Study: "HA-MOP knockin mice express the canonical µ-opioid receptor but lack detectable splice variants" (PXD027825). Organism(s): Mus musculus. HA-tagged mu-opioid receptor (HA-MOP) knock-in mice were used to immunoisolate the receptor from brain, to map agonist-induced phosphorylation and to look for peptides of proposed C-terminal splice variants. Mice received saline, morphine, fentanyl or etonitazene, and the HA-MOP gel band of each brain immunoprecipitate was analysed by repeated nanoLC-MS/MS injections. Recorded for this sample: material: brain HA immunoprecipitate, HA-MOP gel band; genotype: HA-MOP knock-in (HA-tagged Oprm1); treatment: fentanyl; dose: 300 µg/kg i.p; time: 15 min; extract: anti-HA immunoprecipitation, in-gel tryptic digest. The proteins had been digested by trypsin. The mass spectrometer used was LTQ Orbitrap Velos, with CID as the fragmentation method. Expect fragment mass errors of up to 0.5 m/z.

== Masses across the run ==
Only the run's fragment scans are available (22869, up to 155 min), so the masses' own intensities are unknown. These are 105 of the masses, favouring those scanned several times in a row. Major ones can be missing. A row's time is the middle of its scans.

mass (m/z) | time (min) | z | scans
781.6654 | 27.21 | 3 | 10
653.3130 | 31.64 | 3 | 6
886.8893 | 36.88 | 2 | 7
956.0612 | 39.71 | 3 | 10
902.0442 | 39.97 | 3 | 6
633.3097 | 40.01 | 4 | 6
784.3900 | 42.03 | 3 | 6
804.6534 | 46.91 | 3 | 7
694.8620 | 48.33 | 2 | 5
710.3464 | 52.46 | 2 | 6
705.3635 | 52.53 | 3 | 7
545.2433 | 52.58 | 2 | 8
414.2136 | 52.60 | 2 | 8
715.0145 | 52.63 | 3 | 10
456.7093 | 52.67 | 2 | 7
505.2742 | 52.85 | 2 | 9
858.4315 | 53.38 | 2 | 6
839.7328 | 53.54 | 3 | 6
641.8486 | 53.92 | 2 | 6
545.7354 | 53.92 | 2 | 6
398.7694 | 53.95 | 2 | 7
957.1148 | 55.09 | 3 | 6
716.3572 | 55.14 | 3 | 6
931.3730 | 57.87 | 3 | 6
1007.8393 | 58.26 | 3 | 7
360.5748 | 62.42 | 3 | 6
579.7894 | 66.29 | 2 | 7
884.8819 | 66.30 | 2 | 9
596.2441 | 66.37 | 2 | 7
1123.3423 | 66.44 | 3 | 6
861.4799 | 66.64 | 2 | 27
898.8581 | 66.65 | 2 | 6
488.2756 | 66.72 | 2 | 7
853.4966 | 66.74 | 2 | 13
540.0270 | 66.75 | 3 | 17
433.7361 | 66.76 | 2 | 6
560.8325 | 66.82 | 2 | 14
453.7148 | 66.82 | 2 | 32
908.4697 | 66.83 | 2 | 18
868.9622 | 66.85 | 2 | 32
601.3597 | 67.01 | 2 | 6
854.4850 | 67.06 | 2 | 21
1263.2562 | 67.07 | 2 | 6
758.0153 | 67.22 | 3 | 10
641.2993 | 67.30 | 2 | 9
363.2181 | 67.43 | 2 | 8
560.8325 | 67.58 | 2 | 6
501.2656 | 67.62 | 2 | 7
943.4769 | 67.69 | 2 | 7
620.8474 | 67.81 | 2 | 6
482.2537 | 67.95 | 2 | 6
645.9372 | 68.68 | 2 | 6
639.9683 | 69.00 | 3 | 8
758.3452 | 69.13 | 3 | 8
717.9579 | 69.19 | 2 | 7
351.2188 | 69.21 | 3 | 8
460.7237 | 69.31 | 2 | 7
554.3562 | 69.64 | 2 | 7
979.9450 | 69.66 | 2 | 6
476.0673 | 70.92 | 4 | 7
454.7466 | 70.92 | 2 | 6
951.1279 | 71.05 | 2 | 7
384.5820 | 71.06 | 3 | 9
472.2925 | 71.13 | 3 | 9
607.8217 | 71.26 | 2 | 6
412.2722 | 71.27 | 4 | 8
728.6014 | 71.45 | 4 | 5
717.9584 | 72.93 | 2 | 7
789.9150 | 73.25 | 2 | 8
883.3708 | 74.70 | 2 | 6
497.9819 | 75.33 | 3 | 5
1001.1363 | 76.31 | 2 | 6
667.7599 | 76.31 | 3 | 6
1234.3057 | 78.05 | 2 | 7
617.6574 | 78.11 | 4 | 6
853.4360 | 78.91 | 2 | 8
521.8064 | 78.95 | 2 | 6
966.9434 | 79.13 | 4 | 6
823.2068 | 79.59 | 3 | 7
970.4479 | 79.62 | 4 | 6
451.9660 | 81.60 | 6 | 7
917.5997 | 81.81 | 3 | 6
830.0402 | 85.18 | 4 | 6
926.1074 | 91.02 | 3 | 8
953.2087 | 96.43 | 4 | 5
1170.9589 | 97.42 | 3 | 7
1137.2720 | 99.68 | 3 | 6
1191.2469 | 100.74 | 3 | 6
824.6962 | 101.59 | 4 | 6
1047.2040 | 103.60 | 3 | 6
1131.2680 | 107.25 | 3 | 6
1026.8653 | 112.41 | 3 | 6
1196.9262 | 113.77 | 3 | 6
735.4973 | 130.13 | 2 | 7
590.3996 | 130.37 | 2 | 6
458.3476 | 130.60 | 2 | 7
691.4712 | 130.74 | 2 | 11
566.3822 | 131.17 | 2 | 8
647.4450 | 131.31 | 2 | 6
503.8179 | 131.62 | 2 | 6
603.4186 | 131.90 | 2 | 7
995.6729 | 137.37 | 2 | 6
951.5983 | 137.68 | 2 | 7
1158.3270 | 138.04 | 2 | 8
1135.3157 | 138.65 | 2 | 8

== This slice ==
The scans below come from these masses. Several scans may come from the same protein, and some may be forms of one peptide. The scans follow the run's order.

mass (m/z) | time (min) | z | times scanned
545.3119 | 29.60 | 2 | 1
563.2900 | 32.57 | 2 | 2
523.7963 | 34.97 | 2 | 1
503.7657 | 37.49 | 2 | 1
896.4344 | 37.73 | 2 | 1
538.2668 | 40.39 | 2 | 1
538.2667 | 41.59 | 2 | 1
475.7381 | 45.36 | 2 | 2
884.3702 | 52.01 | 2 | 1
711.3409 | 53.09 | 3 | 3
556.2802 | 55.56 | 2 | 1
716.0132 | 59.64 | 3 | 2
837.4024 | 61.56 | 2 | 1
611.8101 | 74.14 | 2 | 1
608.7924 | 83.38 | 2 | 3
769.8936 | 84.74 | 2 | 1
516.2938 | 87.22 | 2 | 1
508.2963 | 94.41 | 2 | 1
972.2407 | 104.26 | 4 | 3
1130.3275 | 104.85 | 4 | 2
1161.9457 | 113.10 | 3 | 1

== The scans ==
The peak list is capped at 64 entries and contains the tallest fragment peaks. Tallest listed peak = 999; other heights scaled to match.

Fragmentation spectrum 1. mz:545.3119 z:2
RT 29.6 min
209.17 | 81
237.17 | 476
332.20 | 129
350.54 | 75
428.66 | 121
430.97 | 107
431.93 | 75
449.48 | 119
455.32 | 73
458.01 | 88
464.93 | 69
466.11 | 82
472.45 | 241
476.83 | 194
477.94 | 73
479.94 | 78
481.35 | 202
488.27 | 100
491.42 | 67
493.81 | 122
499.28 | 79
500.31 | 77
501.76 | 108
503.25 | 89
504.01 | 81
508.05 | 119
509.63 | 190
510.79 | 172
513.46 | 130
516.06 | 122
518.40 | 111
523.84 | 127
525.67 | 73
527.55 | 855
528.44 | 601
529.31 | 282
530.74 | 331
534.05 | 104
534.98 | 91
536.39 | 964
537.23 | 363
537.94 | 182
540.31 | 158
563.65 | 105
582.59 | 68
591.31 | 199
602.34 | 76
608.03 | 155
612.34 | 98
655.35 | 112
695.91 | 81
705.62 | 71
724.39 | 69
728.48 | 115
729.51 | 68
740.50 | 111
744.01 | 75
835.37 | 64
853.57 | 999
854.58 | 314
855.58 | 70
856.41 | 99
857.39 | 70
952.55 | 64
Top hit: HVLQIHQSK (confidence 99%)
Fragment matches: 209.17 = a2+ | 237.17 = b2+ | 332.20 = b3-H2O+ | 472.45 = b8++ | 476.83 = y8++ | 481.35 = y4-H2O+ | 499.28 = y4+ | 536.39 = parent-H2O++ | 591.31 = b5+ | 612.34 = y5+ | 728.48 = b6+ | 729.51 = b6+ 13C | 740.50 = y6+ | 835.37 = y7-H2O+ | 853.57 = y7+ | 854.58 = y7+ 13C | 856.41 = b7+ | 857.39 = b7+ 13C | 952.55 = y8+

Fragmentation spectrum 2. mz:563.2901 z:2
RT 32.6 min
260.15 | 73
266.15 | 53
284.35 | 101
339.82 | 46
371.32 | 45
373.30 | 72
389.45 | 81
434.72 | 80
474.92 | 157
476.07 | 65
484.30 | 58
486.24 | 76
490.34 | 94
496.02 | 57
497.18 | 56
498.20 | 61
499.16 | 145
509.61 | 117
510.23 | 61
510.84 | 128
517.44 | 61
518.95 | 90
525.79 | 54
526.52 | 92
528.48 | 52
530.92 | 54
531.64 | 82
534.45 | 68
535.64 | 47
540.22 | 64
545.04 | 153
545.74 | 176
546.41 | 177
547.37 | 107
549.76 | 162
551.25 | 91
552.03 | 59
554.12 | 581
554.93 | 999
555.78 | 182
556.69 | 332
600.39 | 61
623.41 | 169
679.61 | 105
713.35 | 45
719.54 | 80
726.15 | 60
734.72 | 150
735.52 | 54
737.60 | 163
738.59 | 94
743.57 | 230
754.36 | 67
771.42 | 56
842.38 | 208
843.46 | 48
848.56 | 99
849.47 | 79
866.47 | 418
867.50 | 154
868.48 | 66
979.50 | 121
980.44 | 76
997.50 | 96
Top hit: MKENPLEHK (confidence 99%)
Fragment matches: 260.15 = b2+ | 266.15 = y2-H2O+ | 284.35 = y2+ | 371.32 = b3-H2O+ | 486.24 = b4-NH3+ | 490.34 = b8++ | 554.12 = parent-H2O++ | 600.39 = b5+ | 623.41 = y5+ | 713.35 = b6+ | 842.38 = b7+ | 843.46 = b7+ 13C | 866.47 = y7+ | 867.50 = y7+ 13C | 979.50 = b8+ | 980.44 = b8+ 13C

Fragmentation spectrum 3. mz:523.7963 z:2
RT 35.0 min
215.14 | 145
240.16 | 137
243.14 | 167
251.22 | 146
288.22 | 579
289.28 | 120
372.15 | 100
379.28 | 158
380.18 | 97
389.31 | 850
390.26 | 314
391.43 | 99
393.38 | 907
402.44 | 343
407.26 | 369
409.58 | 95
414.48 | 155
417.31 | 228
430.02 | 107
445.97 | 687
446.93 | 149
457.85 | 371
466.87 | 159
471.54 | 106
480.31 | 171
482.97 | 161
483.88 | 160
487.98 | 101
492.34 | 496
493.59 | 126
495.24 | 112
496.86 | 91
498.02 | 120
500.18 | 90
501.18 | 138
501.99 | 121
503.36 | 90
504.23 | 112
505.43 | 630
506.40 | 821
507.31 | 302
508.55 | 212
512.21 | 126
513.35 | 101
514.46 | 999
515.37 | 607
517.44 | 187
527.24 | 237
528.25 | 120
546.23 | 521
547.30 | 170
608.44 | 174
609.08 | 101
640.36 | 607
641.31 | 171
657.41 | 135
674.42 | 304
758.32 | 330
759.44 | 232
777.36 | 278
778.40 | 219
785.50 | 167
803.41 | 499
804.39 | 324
Top hit: GVLHLHQSR (confidence 99%)
Fragment matches: 389.31 = y6++ or b4-H2O+ | 390.26 = y3+ | 391.43 = y3+ 13C | 393.38 = b7++ | 407.26 = b4+ | 445.97 = y7++ | 527.24 = y4+ | 640.36 = y5+ | 641.31 = y5+ 13C | 657.41 = b6+ | 777.36 = y6+ | 785.50 = b7+

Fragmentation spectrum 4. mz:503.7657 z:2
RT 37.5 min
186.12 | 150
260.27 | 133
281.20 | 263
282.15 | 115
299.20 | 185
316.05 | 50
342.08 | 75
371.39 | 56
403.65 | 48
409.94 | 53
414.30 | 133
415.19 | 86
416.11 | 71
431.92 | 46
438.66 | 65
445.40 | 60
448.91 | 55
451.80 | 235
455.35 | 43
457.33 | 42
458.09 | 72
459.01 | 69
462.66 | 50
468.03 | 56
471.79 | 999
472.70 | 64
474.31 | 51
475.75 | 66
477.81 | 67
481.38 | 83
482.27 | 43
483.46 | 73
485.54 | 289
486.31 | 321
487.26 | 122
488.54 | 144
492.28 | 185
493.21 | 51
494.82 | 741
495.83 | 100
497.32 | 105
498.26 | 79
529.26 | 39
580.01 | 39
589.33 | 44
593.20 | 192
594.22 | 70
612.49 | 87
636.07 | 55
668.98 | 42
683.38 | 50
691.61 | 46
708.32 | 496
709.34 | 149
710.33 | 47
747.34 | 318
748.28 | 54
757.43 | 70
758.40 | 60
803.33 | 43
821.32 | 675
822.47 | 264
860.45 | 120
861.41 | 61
Top hit: GKLDGM(+15.99)ELK (confidence 99%)
Fragment matches: 186.12 = b2+ | 260.27 = y2+ | 281.20 = b3-H2O+ | 299.20 = b3+ | 414.30 = b4+ | 494.82 = parent-H2O++ | 593.20 = y5+ | 594.22 = y5+ 13C | 708.32 = y6+ | 709.34 = y6+ 13C | 747.34 = b7+ | 748.28 = b7+ 13C | 803.33 = y7-H2O+ | 821.32 = y7+ | 822.47 = y7+ 13C | 860.45 = b8+ | 861.41 = b8+ 13C

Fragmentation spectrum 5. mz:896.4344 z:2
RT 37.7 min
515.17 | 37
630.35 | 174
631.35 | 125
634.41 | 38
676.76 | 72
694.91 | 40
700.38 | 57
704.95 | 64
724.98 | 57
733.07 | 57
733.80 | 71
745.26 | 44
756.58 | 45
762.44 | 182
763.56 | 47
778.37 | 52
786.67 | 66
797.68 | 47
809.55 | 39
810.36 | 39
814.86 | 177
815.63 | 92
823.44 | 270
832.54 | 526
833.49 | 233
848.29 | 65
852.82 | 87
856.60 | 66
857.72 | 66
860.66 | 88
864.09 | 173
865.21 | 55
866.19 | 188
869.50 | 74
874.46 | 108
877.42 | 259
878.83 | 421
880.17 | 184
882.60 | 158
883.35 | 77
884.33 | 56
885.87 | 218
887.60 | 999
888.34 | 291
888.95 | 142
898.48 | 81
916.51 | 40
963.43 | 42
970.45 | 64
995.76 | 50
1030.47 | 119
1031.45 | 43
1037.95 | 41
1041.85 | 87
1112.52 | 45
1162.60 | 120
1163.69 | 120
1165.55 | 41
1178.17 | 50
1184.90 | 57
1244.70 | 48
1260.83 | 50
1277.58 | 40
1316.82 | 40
Top hit: SVGRDDREDITHTYK (confidence 99%)
Fragment matches: 515.17 = b5+ | 630.35 = b6+ | 762.44 = y6+ | 763.56 = y6+ 13C | 823.44 = b14++ | 877.42 = y7+ | 887.60 = parent-H2O++ | 898.48 = b8-NH3+ | 1030.47 = b9+ | 1031.45 = b9+ 13C | 1162.60 = y9+ | 1244.70 = b11+ | 1277.58 = y10+

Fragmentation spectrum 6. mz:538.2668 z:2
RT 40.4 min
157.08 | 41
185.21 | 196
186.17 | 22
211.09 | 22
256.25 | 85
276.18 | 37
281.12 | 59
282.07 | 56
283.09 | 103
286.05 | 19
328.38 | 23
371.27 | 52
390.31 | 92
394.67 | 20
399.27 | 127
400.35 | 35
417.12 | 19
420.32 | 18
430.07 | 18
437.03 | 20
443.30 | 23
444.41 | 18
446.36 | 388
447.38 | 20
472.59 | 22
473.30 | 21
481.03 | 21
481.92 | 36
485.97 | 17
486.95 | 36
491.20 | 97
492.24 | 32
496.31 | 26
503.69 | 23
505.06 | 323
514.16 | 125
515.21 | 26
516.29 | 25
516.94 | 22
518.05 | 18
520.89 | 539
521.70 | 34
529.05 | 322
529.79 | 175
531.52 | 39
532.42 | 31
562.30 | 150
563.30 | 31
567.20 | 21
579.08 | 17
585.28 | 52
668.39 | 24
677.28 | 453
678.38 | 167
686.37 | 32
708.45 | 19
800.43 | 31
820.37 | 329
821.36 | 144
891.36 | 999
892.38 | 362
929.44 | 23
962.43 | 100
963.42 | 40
Top hit: LAAE(+14.02)DATNEK (confidence 90%)
Fragment matches: 157.08 = a2+ | 185.21 = b2+ | 256.25 = b3+ | 276.18 = y2+ | 371.27 = a4+ | 390.31 = y3+ | 399.27 = b4+ | 400.35 = b4+ 13C | 446.36 = y8++ | 491.20 = y4+ | 492.24 = y4+ 13C | 496.31 = b5-H2O+ | 514.16 = b5+ | 515.21 = b5+ 13C | 529.05 = parent-H2O++ | 562.30 = y5+ | 563.30 = y5+ 13C | 567.20 = b6-H2O+ | 585.28 = b6+ | 668.39 = b7-H2O+ | 677.28 = y6+ | 678.38 = y6+ 13C | 686.37 = b7+ | 800.43 = b8+ | 820.37 = y7+ | 821.36 = y7+ 13C | 891.36 = y8+ | 892.38 = y8+ 13C | 929.44 = b9+ | 962.43 = y9+ | 963.42 = y9+ 13C

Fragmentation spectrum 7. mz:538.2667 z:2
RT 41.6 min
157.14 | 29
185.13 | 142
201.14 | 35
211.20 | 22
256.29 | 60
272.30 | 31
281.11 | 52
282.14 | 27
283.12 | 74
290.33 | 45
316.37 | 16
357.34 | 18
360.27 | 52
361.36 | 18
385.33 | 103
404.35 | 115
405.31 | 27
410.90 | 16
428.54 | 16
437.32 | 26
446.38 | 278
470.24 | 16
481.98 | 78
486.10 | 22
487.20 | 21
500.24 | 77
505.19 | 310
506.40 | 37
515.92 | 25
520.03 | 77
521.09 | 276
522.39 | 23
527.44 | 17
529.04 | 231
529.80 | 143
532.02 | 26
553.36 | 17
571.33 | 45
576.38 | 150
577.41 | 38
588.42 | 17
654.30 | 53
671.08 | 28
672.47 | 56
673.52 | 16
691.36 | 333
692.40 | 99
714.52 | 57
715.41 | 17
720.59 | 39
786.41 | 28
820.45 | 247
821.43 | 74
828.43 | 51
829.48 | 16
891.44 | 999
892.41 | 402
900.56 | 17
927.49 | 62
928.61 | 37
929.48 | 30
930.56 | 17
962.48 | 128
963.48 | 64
The same precursor as scan 6. A modification may sit on another residue here, which would move the fragments between the two sites. Shared peaks include that scan's b2+, b3+, y7+, y8+, y8++ and y9+.
Top hit: LAAEDATNE(+14.02)K (confidence 90%)
Fragment matches: 157.14 = a2+ | 185.13 = b2+ | 256.29 = b3+ | 272.30 = y2-H2O+ | 290.33 = y2+ | 385.33 = b4+ | 404.35 = y3+ | 405.31 = y3+ 13C | 446.38 = y8++ | 500.24 = b5+ | 505.19 = y4+ | 529.04 = parent-H2O++ | 571.33 = b6+ | 576.38 = y5+ | 577.41 = y5+ 13C | 654.30 = b7-H2O+ | 672.47 = b7+ | 691.36 = y6+ | 692.40 = y6+ 13C | 786.41 = b8+ | 820.45 = y7+ | 821.43 = y7+ 13C | 891.44 = y8+ | 892.41 = y8+ 13C | 962.48 = y9+ | 963.48 = y9+ 13C

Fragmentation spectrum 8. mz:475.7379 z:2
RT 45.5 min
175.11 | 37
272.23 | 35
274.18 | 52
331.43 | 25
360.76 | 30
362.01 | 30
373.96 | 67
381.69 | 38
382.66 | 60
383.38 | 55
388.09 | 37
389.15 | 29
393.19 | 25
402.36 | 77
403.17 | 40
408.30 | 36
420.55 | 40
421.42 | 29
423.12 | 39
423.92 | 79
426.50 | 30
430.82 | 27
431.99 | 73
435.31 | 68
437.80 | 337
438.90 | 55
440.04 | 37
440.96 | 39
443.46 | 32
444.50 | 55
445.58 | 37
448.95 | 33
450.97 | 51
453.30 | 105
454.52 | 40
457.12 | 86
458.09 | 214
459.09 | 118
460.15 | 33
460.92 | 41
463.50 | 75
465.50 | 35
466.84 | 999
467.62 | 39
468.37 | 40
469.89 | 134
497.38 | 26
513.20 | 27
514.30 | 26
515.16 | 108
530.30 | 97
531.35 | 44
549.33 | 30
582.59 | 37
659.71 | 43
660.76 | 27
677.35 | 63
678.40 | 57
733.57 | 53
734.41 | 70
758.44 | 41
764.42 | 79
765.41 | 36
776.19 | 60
Top hit: AN(+0.98)SFQQVR (confidence 80%); else ANSFQQ(+0.98)VR (confidence 10%); else ANSFQ(+0.98)QVR (confidence 5%)
Fragment matches under the best match: 175.11 = y1+ | 402.36 = y3+ | 466.84 = parent-H2O++ | 530.30 = y4+ | 549.33 = b5+ | 758.44 = b7-H2O+ | 764.42 = y6+ | 765.41 = y6+ 13C

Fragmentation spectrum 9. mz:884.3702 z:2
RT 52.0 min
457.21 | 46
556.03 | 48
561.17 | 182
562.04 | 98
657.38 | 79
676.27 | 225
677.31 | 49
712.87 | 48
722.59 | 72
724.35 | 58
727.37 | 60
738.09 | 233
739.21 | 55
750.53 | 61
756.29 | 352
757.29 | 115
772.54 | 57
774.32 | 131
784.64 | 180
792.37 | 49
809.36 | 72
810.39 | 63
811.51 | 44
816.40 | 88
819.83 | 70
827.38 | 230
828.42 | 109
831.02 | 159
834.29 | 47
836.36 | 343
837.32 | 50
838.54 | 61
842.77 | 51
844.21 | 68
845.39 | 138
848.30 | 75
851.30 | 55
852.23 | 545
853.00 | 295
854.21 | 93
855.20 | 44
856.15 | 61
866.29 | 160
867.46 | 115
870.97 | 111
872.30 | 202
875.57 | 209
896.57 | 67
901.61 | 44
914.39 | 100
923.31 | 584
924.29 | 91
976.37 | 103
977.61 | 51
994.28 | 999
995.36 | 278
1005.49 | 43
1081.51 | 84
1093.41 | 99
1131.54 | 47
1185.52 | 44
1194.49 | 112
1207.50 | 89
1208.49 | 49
Top hit: TVDEETVASC(+57.02)DPDSSR (confidence 99%)
Fragment matches: 561.17 = y5+ | 657.38 = b6-H2O+ | 676.27 = y6+ | 677.31 = y6+ 13C | 756.29 = b7-H2O+ | 757.29 = b7-H2O+ 13C | 774.32 = b7+ | 827.38 = b8-H2O+ | 828.42 = b8-H2O+ 13C | 836.36 = y7+ | 837.32 = y7+ 13C | 845.39 = b8+ | 875.57 = parent-H2O++ | 914.39 = b9-H2O+ | 923.31 = y8+ | 924.29 = y8+ 13C | 976.37 = y9-H2O+ | 994.28 = y9+ | 995.36 = y9+ 13C | 1093.41 = y10+ | 1194.49 = y11+ | 1207.50 = b11+ | 1208.49 = b11+ 13C

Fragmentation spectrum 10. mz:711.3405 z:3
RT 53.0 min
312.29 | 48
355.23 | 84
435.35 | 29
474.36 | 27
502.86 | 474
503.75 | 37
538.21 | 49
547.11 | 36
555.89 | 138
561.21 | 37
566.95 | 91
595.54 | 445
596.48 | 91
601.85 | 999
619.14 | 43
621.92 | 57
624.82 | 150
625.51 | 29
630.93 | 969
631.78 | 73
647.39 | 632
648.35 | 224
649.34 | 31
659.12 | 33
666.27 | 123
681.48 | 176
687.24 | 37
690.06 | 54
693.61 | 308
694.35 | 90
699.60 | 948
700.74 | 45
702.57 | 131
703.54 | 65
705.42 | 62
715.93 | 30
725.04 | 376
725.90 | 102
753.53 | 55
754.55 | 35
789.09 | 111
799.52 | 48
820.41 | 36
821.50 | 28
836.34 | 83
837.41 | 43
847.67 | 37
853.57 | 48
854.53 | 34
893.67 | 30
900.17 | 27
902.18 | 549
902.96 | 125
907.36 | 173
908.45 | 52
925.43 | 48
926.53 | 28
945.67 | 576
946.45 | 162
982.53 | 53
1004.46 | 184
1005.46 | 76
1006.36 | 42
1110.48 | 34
Top hit: ELSPEQSTAGKPSDGSSALDR (confidence 99%)
Fragment matches: 474.36 = y4+ | 502.86 = y10++ | 538.21 = b5-H2O+ | 555.89 = b11-H2O++ | 561.21 = y5+ | 566.95 = y11++ | 595.54 = y12++ | 601.85 = y18+++ | 630.93 = y13++ or y19+++ | 666.27 = b6-H2O+ | 681.48 = y14++ | 687.24 = y7-H2O+ | 725.04 = y15++ | 789.09 = y16++ | 820.41 = y8+ | 853.57 = y17++ | 902.18 = y18++ | 907.36 = y9+ | 908.45 = y9+ 13C | 925.43 = b9-H2O+ | 926.53 = b9-H2O+ 13C | 945.67 = y19++ | 1004.46 = y10+ | 1005.46 = y10+ 13C | 1110.48 = b11-H2O+

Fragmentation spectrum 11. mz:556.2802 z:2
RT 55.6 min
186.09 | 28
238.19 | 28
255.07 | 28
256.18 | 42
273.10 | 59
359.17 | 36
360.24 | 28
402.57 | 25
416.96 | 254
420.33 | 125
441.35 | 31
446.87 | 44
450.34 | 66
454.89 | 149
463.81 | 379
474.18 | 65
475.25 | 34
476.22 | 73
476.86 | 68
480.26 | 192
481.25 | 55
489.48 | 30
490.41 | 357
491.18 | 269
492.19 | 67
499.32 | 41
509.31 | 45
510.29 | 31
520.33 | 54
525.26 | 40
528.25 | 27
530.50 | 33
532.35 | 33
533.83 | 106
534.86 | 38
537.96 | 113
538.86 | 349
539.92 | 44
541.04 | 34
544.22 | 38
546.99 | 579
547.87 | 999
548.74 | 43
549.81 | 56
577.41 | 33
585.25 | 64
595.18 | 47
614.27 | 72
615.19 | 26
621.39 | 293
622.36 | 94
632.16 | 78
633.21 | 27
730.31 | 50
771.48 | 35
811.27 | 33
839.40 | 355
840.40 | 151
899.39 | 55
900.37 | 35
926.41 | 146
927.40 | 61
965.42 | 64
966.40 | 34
Top hit: GQSPFDPVHK (confidence 99%)
Fragment matches: 186.09 = b2+ | 255.07 = b3-H2O+ | 256.18 = b3-NH3+ | 273.10 = b3+ | 420.33 = y7++ | 454.89 = y8-H2O++ | 463.81 = y8++ | 480.26 = y4+ | 481.25 = y4+ 13C | 546.99 = parent-H2O++ | 614.27 = b6-H2O+ | 632.16 = b6+ | 633.21 = b6+ 13C | 811.27 = b8-NH3+ | 839.40 = y7+ | 840.40 = y7+ 13C | 926.41 = y8+ | 927.40 = y8+ 13C | 965.42 = b9+ | 966.40 = b9+ 13C

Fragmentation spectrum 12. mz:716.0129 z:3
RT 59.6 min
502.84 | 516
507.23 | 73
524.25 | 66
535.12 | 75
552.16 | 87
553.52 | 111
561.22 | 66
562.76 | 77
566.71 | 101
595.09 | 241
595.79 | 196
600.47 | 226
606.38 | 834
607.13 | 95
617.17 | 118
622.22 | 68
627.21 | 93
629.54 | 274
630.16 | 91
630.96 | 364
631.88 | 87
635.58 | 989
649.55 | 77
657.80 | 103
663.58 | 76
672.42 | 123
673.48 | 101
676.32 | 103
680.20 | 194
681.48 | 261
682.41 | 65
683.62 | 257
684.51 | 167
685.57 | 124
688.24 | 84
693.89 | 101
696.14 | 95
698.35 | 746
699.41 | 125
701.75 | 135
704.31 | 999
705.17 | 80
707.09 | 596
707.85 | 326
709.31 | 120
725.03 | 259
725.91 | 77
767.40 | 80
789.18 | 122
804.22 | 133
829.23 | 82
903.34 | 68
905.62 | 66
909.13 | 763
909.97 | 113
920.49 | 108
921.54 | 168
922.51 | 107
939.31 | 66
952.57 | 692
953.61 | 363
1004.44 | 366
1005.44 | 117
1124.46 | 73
Compared with scan 10, this peptide measures about 14.02 Da heavier. Shared peaks include that scan's y5+, y10+, y10++, y11++, y12++, y14++, y15++ and y16++. Moved by the same mass, divided by the ion's charge: scan 10's y18++ to 909.13, y18+++ to 606.38, y19++ to 952.57.
Top hit: ELSPE(+14.02)QSTAGKPSDGSSALDR (confidence 85%)
Fragment matches: 502.84 = y10++ | 561.22 = y5+ | 562.76 = b11-H2O++ | 566.71 = y11++ | 595.79 = y12++ | 606.38 = y18+++ | 630.96 = y13++ | 635.58 = y19+++ | 681.48 = y14++ | 698.35 = b6+ | 699.41 = b6+ 13C | 725.03 = y15++ | 767.40 = b7-H2O+ | 789.18 = y16++ | 909.13 = y18++ | 939.31 = b9-H2O+ | 952.57 = y19++ | 1004.44 = y10+ | 1005.44 = y10+ 13C | 1124.46 = b11-H2O+

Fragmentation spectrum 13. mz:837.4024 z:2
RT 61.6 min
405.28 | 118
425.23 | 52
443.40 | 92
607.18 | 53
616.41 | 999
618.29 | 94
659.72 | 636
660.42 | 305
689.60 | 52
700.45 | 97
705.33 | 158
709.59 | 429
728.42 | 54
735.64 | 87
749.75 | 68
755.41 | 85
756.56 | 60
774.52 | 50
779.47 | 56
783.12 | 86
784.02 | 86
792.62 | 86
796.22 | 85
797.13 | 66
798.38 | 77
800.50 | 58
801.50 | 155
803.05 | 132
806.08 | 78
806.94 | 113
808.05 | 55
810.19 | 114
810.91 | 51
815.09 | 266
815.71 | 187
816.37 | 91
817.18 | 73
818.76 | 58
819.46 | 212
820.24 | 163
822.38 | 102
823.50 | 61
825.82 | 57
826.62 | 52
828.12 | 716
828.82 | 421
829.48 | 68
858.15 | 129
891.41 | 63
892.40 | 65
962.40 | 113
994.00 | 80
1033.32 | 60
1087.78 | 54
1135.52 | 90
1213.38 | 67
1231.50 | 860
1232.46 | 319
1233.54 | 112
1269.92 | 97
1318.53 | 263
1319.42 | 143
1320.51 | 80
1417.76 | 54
Top hit: LE(+14.02)VSPGDEQSNVETR (confidence 85%)
Fragment matches: 405.28 = y3+ | 425.23 = b4-H2O+ | 443.40 = b4+ | 616.41 = y11++ | 618.29 = y5+ | 659.72 = y12++ | 700.45 = y13-H2O++ | 705.33 = y6+ | 709.59 = y13++ | 816.37 = y7-NH3+ | 828.12 = parent-H2O++ | 962.40 = y8+ | 1231.50 = y11+ | 1232.46 = y11+ 13C | 1318.53 = y12+ | 1319.42 = y12+ 13C | 1417.76 = y13+

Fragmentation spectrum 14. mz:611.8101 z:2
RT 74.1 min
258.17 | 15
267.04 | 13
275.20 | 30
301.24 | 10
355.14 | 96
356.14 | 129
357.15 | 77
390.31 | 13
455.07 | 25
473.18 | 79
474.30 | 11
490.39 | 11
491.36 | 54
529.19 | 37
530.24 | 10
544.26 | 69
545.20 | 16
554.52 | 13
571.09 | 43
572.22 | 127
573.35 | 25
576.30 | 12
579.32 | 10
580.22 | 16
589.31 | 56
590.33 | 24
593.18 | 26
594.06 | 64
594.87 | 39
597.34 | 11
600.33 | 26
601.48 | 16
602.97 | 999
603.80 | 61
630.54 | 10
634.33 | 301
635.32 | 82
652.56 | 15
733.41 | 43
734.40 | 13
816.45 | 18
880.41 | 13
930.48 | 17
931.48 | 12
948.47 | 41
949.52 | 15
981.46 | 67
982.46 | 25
Top hit: QITM(+15.99)VPFDQK (confidence 99%)
Fragment matches: 275.20 = y2+ | 473.18 = b4-NH3+ | 474.30 = b4-NH3+ 13C | 491.36 = y8++ | 572.22 = b5-NH3+ | 573.35 = b5-NH3+ 13C | 589.31 = b5+ | 590.33 = b5+ 13C | 602.97 = parent-H2O++ | 634.33 = y5+ | 635.32 = y5+ 13C | 733.41 = y6+ | 734.40 = y6+ 13C | 948.47 = b8+ | 949.52 = b8+ 13C | 981.46 = y8+ | 982.46 = y8+ 13C

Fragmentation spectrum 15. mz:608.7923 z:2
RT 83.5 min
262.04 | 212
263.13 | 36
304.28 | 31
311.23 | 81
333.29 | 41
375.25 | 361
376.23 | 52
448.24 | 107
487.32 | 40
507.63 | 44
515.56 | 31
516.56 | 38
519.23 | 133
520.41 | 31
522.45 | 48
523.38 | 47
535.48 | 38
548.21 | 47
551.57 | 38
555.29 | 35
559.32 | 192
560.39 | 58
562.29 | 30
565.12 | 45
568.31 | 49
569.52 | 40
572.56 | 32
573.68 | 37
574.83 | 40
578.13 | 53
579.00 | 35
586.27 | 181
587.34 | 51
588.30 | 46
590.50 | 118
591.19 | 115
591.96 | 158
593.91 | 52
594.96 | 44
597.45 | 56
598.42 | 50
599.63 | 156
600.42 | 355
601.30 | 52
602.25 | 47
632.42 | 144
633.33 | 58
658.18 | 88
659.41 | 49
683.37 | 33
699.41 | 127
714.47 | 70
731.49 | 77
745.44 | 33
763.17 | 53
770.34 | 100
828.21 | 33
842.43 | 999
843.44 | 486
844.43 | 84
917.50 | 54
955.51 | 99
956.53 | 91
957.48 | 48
Top hit: NM(+15.99)IPWPASER (confidence 99%)
Fragment matches: 262.04 = b2+ | 304.28 = y2+ | 375.25 = b3+ | 376.23 = b3+ 13C | 559.32 = y5+ | 560.39 = y5+ 13C | 599.63 = parent-H2O++ | 658.18 = b5+ | 745.44 = y6+ | 842.43 = y7+ | 843.44 = y7+ 13C | 955.51 = y8+

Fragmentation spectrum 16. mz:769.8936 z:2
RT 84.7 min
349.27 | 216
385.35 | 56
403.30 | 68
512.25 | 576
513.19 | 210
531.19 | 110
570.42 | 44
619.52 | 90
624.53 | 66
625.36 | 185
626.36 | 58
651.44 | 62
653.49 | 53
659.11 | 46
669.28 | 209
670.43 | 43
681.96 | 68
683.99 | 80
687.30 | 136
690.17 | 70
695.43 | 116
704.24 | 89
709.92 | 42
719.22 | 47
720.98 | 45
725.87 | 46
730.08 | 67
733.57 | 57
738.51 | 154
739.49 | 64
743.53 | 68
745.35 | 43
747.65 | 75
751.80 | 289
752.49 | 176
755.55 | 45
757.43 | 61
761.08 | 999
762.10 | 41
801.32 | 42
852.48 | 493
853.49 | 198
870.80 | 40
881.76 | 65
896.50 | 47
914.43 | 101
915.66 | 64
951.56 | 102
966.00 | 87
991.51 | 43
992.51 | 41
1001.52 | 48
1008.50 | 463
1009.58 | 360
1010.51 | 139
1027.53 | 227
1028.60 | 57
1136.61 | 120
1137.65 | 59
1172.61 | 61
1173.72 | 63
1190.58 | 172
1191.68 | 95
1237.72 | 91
Top hit: ATETQGVNLLYSSR (confidence 99%)
Fragment matches: 349.27 = y3+ | 403.30 = b4+ | 512.25 = y4+ | 531.19 = b5+ | 619.52 = y11++ | 625.36 = y5+ | 626.36 = y5+ 13C | 669.28 = b7-H2O+ | 683.99 = y12++ | 687.30 = b7+ | 738.51 = y6+ | 739.49 = y6+ 13C | 761.08 = parent-H2O++ | 801.32 = b8+ | 852.48 = y7+ | 853.49 = y7+ 13C | 896.50 = b9-H2O+ | 914.43 = b9+ | 951.56 = y8+ | 991.51 = y9-NH3+ | 1008.50 = y9+ | 1009.58 = y9+ 13C | 1027.53 = b10+ | 1028.60 = b10+ 13C | 1136.61 = y10+ | 1137.65 = y10+ 13C | 1172.61 = b11-H2O+ | 1173.72 = b11-NH3+ | 1190.58 = b11+ | 1191.68 = b11+ 13C | 1237.72 = y11+

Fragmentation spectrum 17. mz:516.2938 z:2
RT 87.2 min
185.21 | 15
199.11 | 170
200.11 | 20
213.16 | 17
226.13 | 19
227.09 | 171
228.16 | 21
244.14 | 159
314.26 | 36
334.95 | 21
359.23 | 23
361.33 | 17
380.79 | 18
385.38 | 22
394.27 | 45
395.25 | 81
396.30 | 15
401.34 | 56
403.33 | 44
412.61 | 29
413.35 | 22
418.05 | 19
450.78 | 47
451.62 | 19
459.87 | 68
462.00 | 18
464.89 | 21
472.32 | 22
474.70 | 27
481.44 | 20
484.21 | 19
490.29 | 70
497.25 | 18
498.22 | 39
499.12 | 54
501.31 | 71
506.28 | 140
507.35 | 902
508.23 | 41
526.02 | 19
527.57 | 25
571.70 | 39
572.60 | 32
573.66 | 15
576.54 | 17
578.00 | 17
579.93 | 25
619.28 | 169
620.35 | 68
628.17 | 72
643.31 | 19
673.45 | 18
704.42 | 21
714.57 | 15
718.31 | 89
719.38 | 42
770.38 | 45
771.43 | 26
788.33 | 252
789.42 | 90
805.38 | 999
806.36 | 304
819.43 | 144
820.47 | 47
Top hit: LLSVLM(+15.99)DPK (confidence 99%)
Fragment matches: 199.11 = a2+ | 227.09 = b2+ | 244.14 = y2+ | 314.26 = b3+ | 359.23 = y3+ | 395.25 = b4-H2O+ | 396.30 = b4-H2O+ 13C | 413.35 = b4+ | 506.28 = y4+ | 507.35 = parent-H2O++ | 619.28 = y5+ | 620.35 = y5+ 13C | 718.31 = y6+ | 719.38 = y6+ 13C | 770.38 = b7-H2O+ | 771.43 = b7-H2O+ 13C | 788.33 = b7+ or y7-NH3+ | 805.38 = y7+ | 806.36 = y7+ 13C

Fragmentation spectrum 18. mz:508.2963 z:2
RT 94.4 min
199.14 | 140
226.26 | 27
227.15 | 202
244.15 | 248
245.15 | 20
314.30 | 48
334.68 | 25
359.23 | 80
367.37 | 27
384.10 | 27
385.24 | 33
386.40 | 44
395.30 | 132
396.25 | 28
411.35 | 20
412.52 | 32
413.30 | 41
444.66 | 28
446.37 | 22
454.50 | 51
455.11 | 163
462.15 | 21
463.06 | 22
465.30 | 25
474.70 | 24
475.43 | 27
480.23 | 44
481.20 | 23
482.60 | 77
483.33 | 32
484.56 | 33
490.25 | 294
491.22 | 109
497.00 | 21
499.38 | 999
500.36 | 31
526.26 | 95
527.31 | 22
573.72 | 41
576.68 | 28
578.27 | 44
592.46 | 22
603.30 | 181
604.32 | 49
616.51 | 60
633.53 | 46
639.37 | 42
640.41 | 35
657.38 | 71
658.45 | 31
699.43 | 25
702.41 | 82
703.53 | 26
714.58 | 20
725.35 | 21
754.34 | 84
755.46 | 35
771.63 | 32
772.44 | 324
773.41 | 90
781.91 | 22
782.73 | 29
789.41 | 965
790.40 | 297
Compared with scan 17, the neutral mass is about 16.00 Da lighter. The peaks in common include that scan's b2+, b3+, b4+, y2+ and y3+. Shifted by that mass: that scan's y4+ to 490.25, y5+ to 603.30, y6+ to 702.41, y7+ to 789.41.
Top hit: LLSVLMDPK (confidence 99%)
Fragment matches: 199.14 = a2+ | 227.15 = b2+ | 244.15 = y2+ | 314.30 = b3+ | 359.23 = y3+ | 395.30 = b4-H2O+ or y7++ | 413.30 = b4+ | 490.25 = y4+ | 491.22 = y4+ 13C | 499.38 = parent-H2O++ | 526.26 = b5+ | 527.31 = b5+ 13C | 603.30 = y5+ | 604.32 = y5+ 13C | 639.37 = b6-H2O+ | 657.38 = b6+ | 658.45 = b6+ 13C | 702.41 = y6+ | 703.53 = y6+ 13C | 754.34 = b7-H2O+ | 755.46 = b7-H2O+ 13C | 772.44 = b7+ | 773.41 = b7+ 13C | 789.41 = y7+ | 790.40 = y7+ 13C

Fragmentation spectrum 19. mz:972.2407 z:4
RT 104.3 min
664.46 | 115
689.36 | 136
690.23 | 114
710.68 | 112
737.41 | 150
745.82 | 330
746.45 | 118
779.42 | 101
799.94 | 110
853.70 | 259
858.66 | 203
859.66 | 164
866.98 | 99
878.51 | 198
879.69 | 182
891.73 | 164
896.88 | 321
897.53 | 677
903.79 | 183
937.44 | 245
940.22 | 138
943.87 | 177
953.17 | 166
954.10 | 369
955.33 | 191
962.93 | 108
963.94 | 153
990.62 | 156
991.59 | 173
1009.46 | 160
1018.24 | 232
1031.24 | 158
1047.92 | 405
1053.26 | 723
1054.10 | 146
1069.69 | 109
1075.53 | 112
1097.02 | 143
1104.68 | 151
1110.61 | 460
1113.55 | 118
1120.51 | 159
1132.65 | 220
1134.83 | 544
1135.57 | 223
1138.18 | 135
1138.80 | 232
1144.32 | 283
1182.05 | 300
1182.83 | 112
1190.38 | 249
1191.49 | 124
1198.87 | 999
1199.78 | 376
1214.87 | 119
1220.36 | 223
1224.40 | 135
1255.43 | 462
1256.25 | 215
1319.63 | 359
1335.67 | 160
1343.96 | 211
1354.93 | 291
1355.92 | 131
Top hit: VHEEEIAELQAQIQYAQISVEM(+15.99)DVSSKPDLSAALK (confidence 90%)
Fragment matches: 689.36 = b12++ | 737.41 = b6+ | 745.82 = b13++ | 891.73 = b15++ | 896.88 = y17++ | 937.44 = b8+ | 1047.92 = b18++ | 1053.26 = y20++ | 1134.83 = y21++ | 1198.87 = y22++ | 1255.43 = y23++ | 1319.63 = y24++ | 1354.93 = y25++

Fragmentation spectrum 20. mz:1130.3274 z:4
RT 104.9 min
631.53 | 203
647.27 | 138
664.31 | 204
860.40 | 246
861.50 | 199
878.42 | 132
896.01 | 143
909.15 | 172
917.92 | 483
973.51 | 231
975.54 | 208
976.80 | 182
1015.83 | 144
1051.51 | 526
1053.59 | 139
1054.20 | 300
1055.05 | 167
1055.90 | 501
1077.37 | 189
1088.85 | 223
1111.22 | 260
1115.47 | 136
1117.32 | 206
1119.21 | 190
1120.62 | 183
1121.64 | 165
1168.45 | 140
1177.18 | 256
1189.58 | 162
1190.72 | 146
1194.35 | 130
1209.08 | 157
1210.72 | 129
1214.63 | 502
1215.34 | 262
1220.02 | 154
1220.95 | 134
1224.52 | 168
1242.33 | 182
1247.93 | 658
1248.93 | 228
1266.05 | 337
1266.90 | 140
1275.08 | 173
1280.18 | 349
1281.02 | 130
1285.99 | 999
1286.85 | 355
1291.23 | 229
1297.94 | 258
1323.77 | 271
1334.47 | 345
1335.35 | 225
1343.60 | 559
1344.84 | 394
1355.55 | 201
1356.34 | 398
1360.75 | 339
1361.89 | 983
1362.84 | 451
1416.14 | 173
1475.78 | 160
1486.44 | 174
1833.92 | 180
Top hit: unknown

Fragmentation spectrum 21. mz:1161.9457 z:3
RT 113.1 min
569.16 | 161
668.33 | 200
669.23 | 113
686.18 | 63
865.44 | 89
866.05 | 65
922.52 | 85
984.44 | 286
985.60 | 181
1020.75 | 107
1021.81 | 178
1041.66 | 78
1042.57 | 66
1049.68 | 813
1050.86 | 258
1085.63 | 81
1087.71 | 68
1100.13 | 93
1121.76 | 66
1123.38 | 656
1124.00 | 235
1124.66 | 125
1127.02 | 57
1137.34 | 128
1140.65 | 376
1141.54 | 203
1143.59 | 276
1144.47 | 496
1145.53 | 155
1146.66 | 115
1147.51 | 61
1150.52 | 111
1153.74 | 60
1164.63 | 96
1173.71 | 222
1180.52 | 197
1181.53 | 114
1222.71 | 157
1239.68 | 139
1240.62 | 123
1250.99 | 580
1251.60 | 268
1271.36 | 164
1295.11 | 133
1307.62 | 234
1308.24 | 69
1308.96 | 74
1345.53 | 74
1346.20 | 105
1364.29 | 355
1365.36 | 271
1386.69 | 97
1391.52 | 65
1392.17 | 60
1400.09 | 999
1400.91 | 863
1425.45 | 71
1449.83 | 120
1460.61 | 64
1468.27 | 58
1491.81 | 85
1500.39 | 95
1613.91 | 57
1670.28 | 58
Top hit: (-17.03)-QNLM(+15.99)TVANLGVVFGPTLLRPQEETVAAIM(+15.99)DIK (confidence 90%)
Fragment matches: 569.16 = b5-H2O+ | 668.33 = b6-H2O+ | 669.23 = b6-H2O+ 13C | 686.18 = b6+ | 865.44 = y15++ | 984.44 = b9+ | 985.60 = b9+ 13C | 1041.66 = b10+ | 1042.57 = b10+ 13C | 1049.68 = y19++ | 1123.38 = y20++ | 1140.65 = b11+ | 1141.54 = b11+ 13C | 1239.68 = b12+ | 1240.62 = b12+ 13C | 1250.99 = y23++ | 1307.62 = y24++ | 1364.29 = y25++ | 1386.69 = b13+ | 1400.09 = y26++ | 1425.45 = b27++ | 1460.61 = y13+

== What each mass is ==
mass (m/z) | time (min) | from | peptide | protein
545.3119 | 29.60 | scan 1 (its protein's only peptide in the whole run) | HVLQIHQSK | Slc6a4 (rests on one peptide)
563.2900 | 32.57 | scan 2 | MKENPLEHK | Arhgap26
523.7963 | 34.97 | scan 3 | GVLHLHQSR | Slc6a3
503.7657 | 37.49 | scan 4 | GKLDGM(+15.99)ELK | Lzts1
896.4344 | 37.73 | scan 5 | SVGRDDREDITHTYK | Tgm2
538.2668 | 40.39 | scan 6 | LAAE(+14.02)DATNEK | Nefl
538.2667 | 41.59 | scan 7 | LAAEDATNE(+14.02)K | Nefl
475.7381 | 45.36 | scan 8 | AN(+0.98)SFQQVR (site uncertain) | Fcgr1
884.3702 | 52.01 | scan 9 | TVDEETVASC(+57.02)DPDSSR | Dnajc16
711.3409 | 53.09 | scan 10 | ELSPEQSTAGKPSDGSSALDR | Gnl3
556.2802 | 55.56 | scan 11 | GQSPFDPVHK | Sema4a
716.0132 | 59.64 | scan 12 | ELSPE(+14.02)QSTAGKPSDGSSALDR | Gnl3
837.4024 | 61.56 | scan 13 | LE(+14.02)VSPGDEQSNVETR | Gnl3
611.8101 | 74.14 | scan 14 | QITM(+15.99)VPFDQK | Arhgap26
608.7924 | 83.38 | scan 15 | NM(+15.99)IPWPASER | Sema4a
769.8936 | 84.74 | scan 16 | ATETQGVNLLYSSR | C4a
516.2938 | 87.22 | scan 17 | LLSVLM(+15.99)DPK | Arhgap26
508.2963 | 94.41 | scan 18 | LLSVLMDPK | Arhgap26
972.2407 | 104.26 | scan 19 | VHEEEIAELQAQIQYAQISVEM(+15.99)DVSSKPDLSAALK | Nefl
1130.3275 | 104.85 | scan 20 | not assigned | -
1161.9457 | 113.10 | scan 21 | (-17.03)-QNLM(+15.99)TVANLGVVFGPTLLRPQEETVAAIM(+15.99)DIK | Arhgap26

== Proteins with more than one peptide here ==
- Scans 2, 14, 17, 18 and 21: 4 peptides of Rho GTPase-activating protein 26 (Arhgap26, Q6ZQ82). These scans cover residues 253-261, 297-306, 423-431 and 520-551 of its 814 residues.
- Scans 6, 7 and 19: 2 peptides of Neurofilament light polypeptide (Nefl, P08551). These scans cover residues 148-157 and 226-260 of its 543 residues.
- Scans 10, 12 and 13: 2 peptides of Guanine nucleotide-binding protein-like 3 (Gnl3, Q8CI11). These scans cover residues 92-106 and 503-523 of its 538 residues.
- Scans 11 and 15: 2 peptides of Semaphorin-4A (Sema4a, Q62178). These scans cover residues 99-108 and 174-183 of its 760 residues.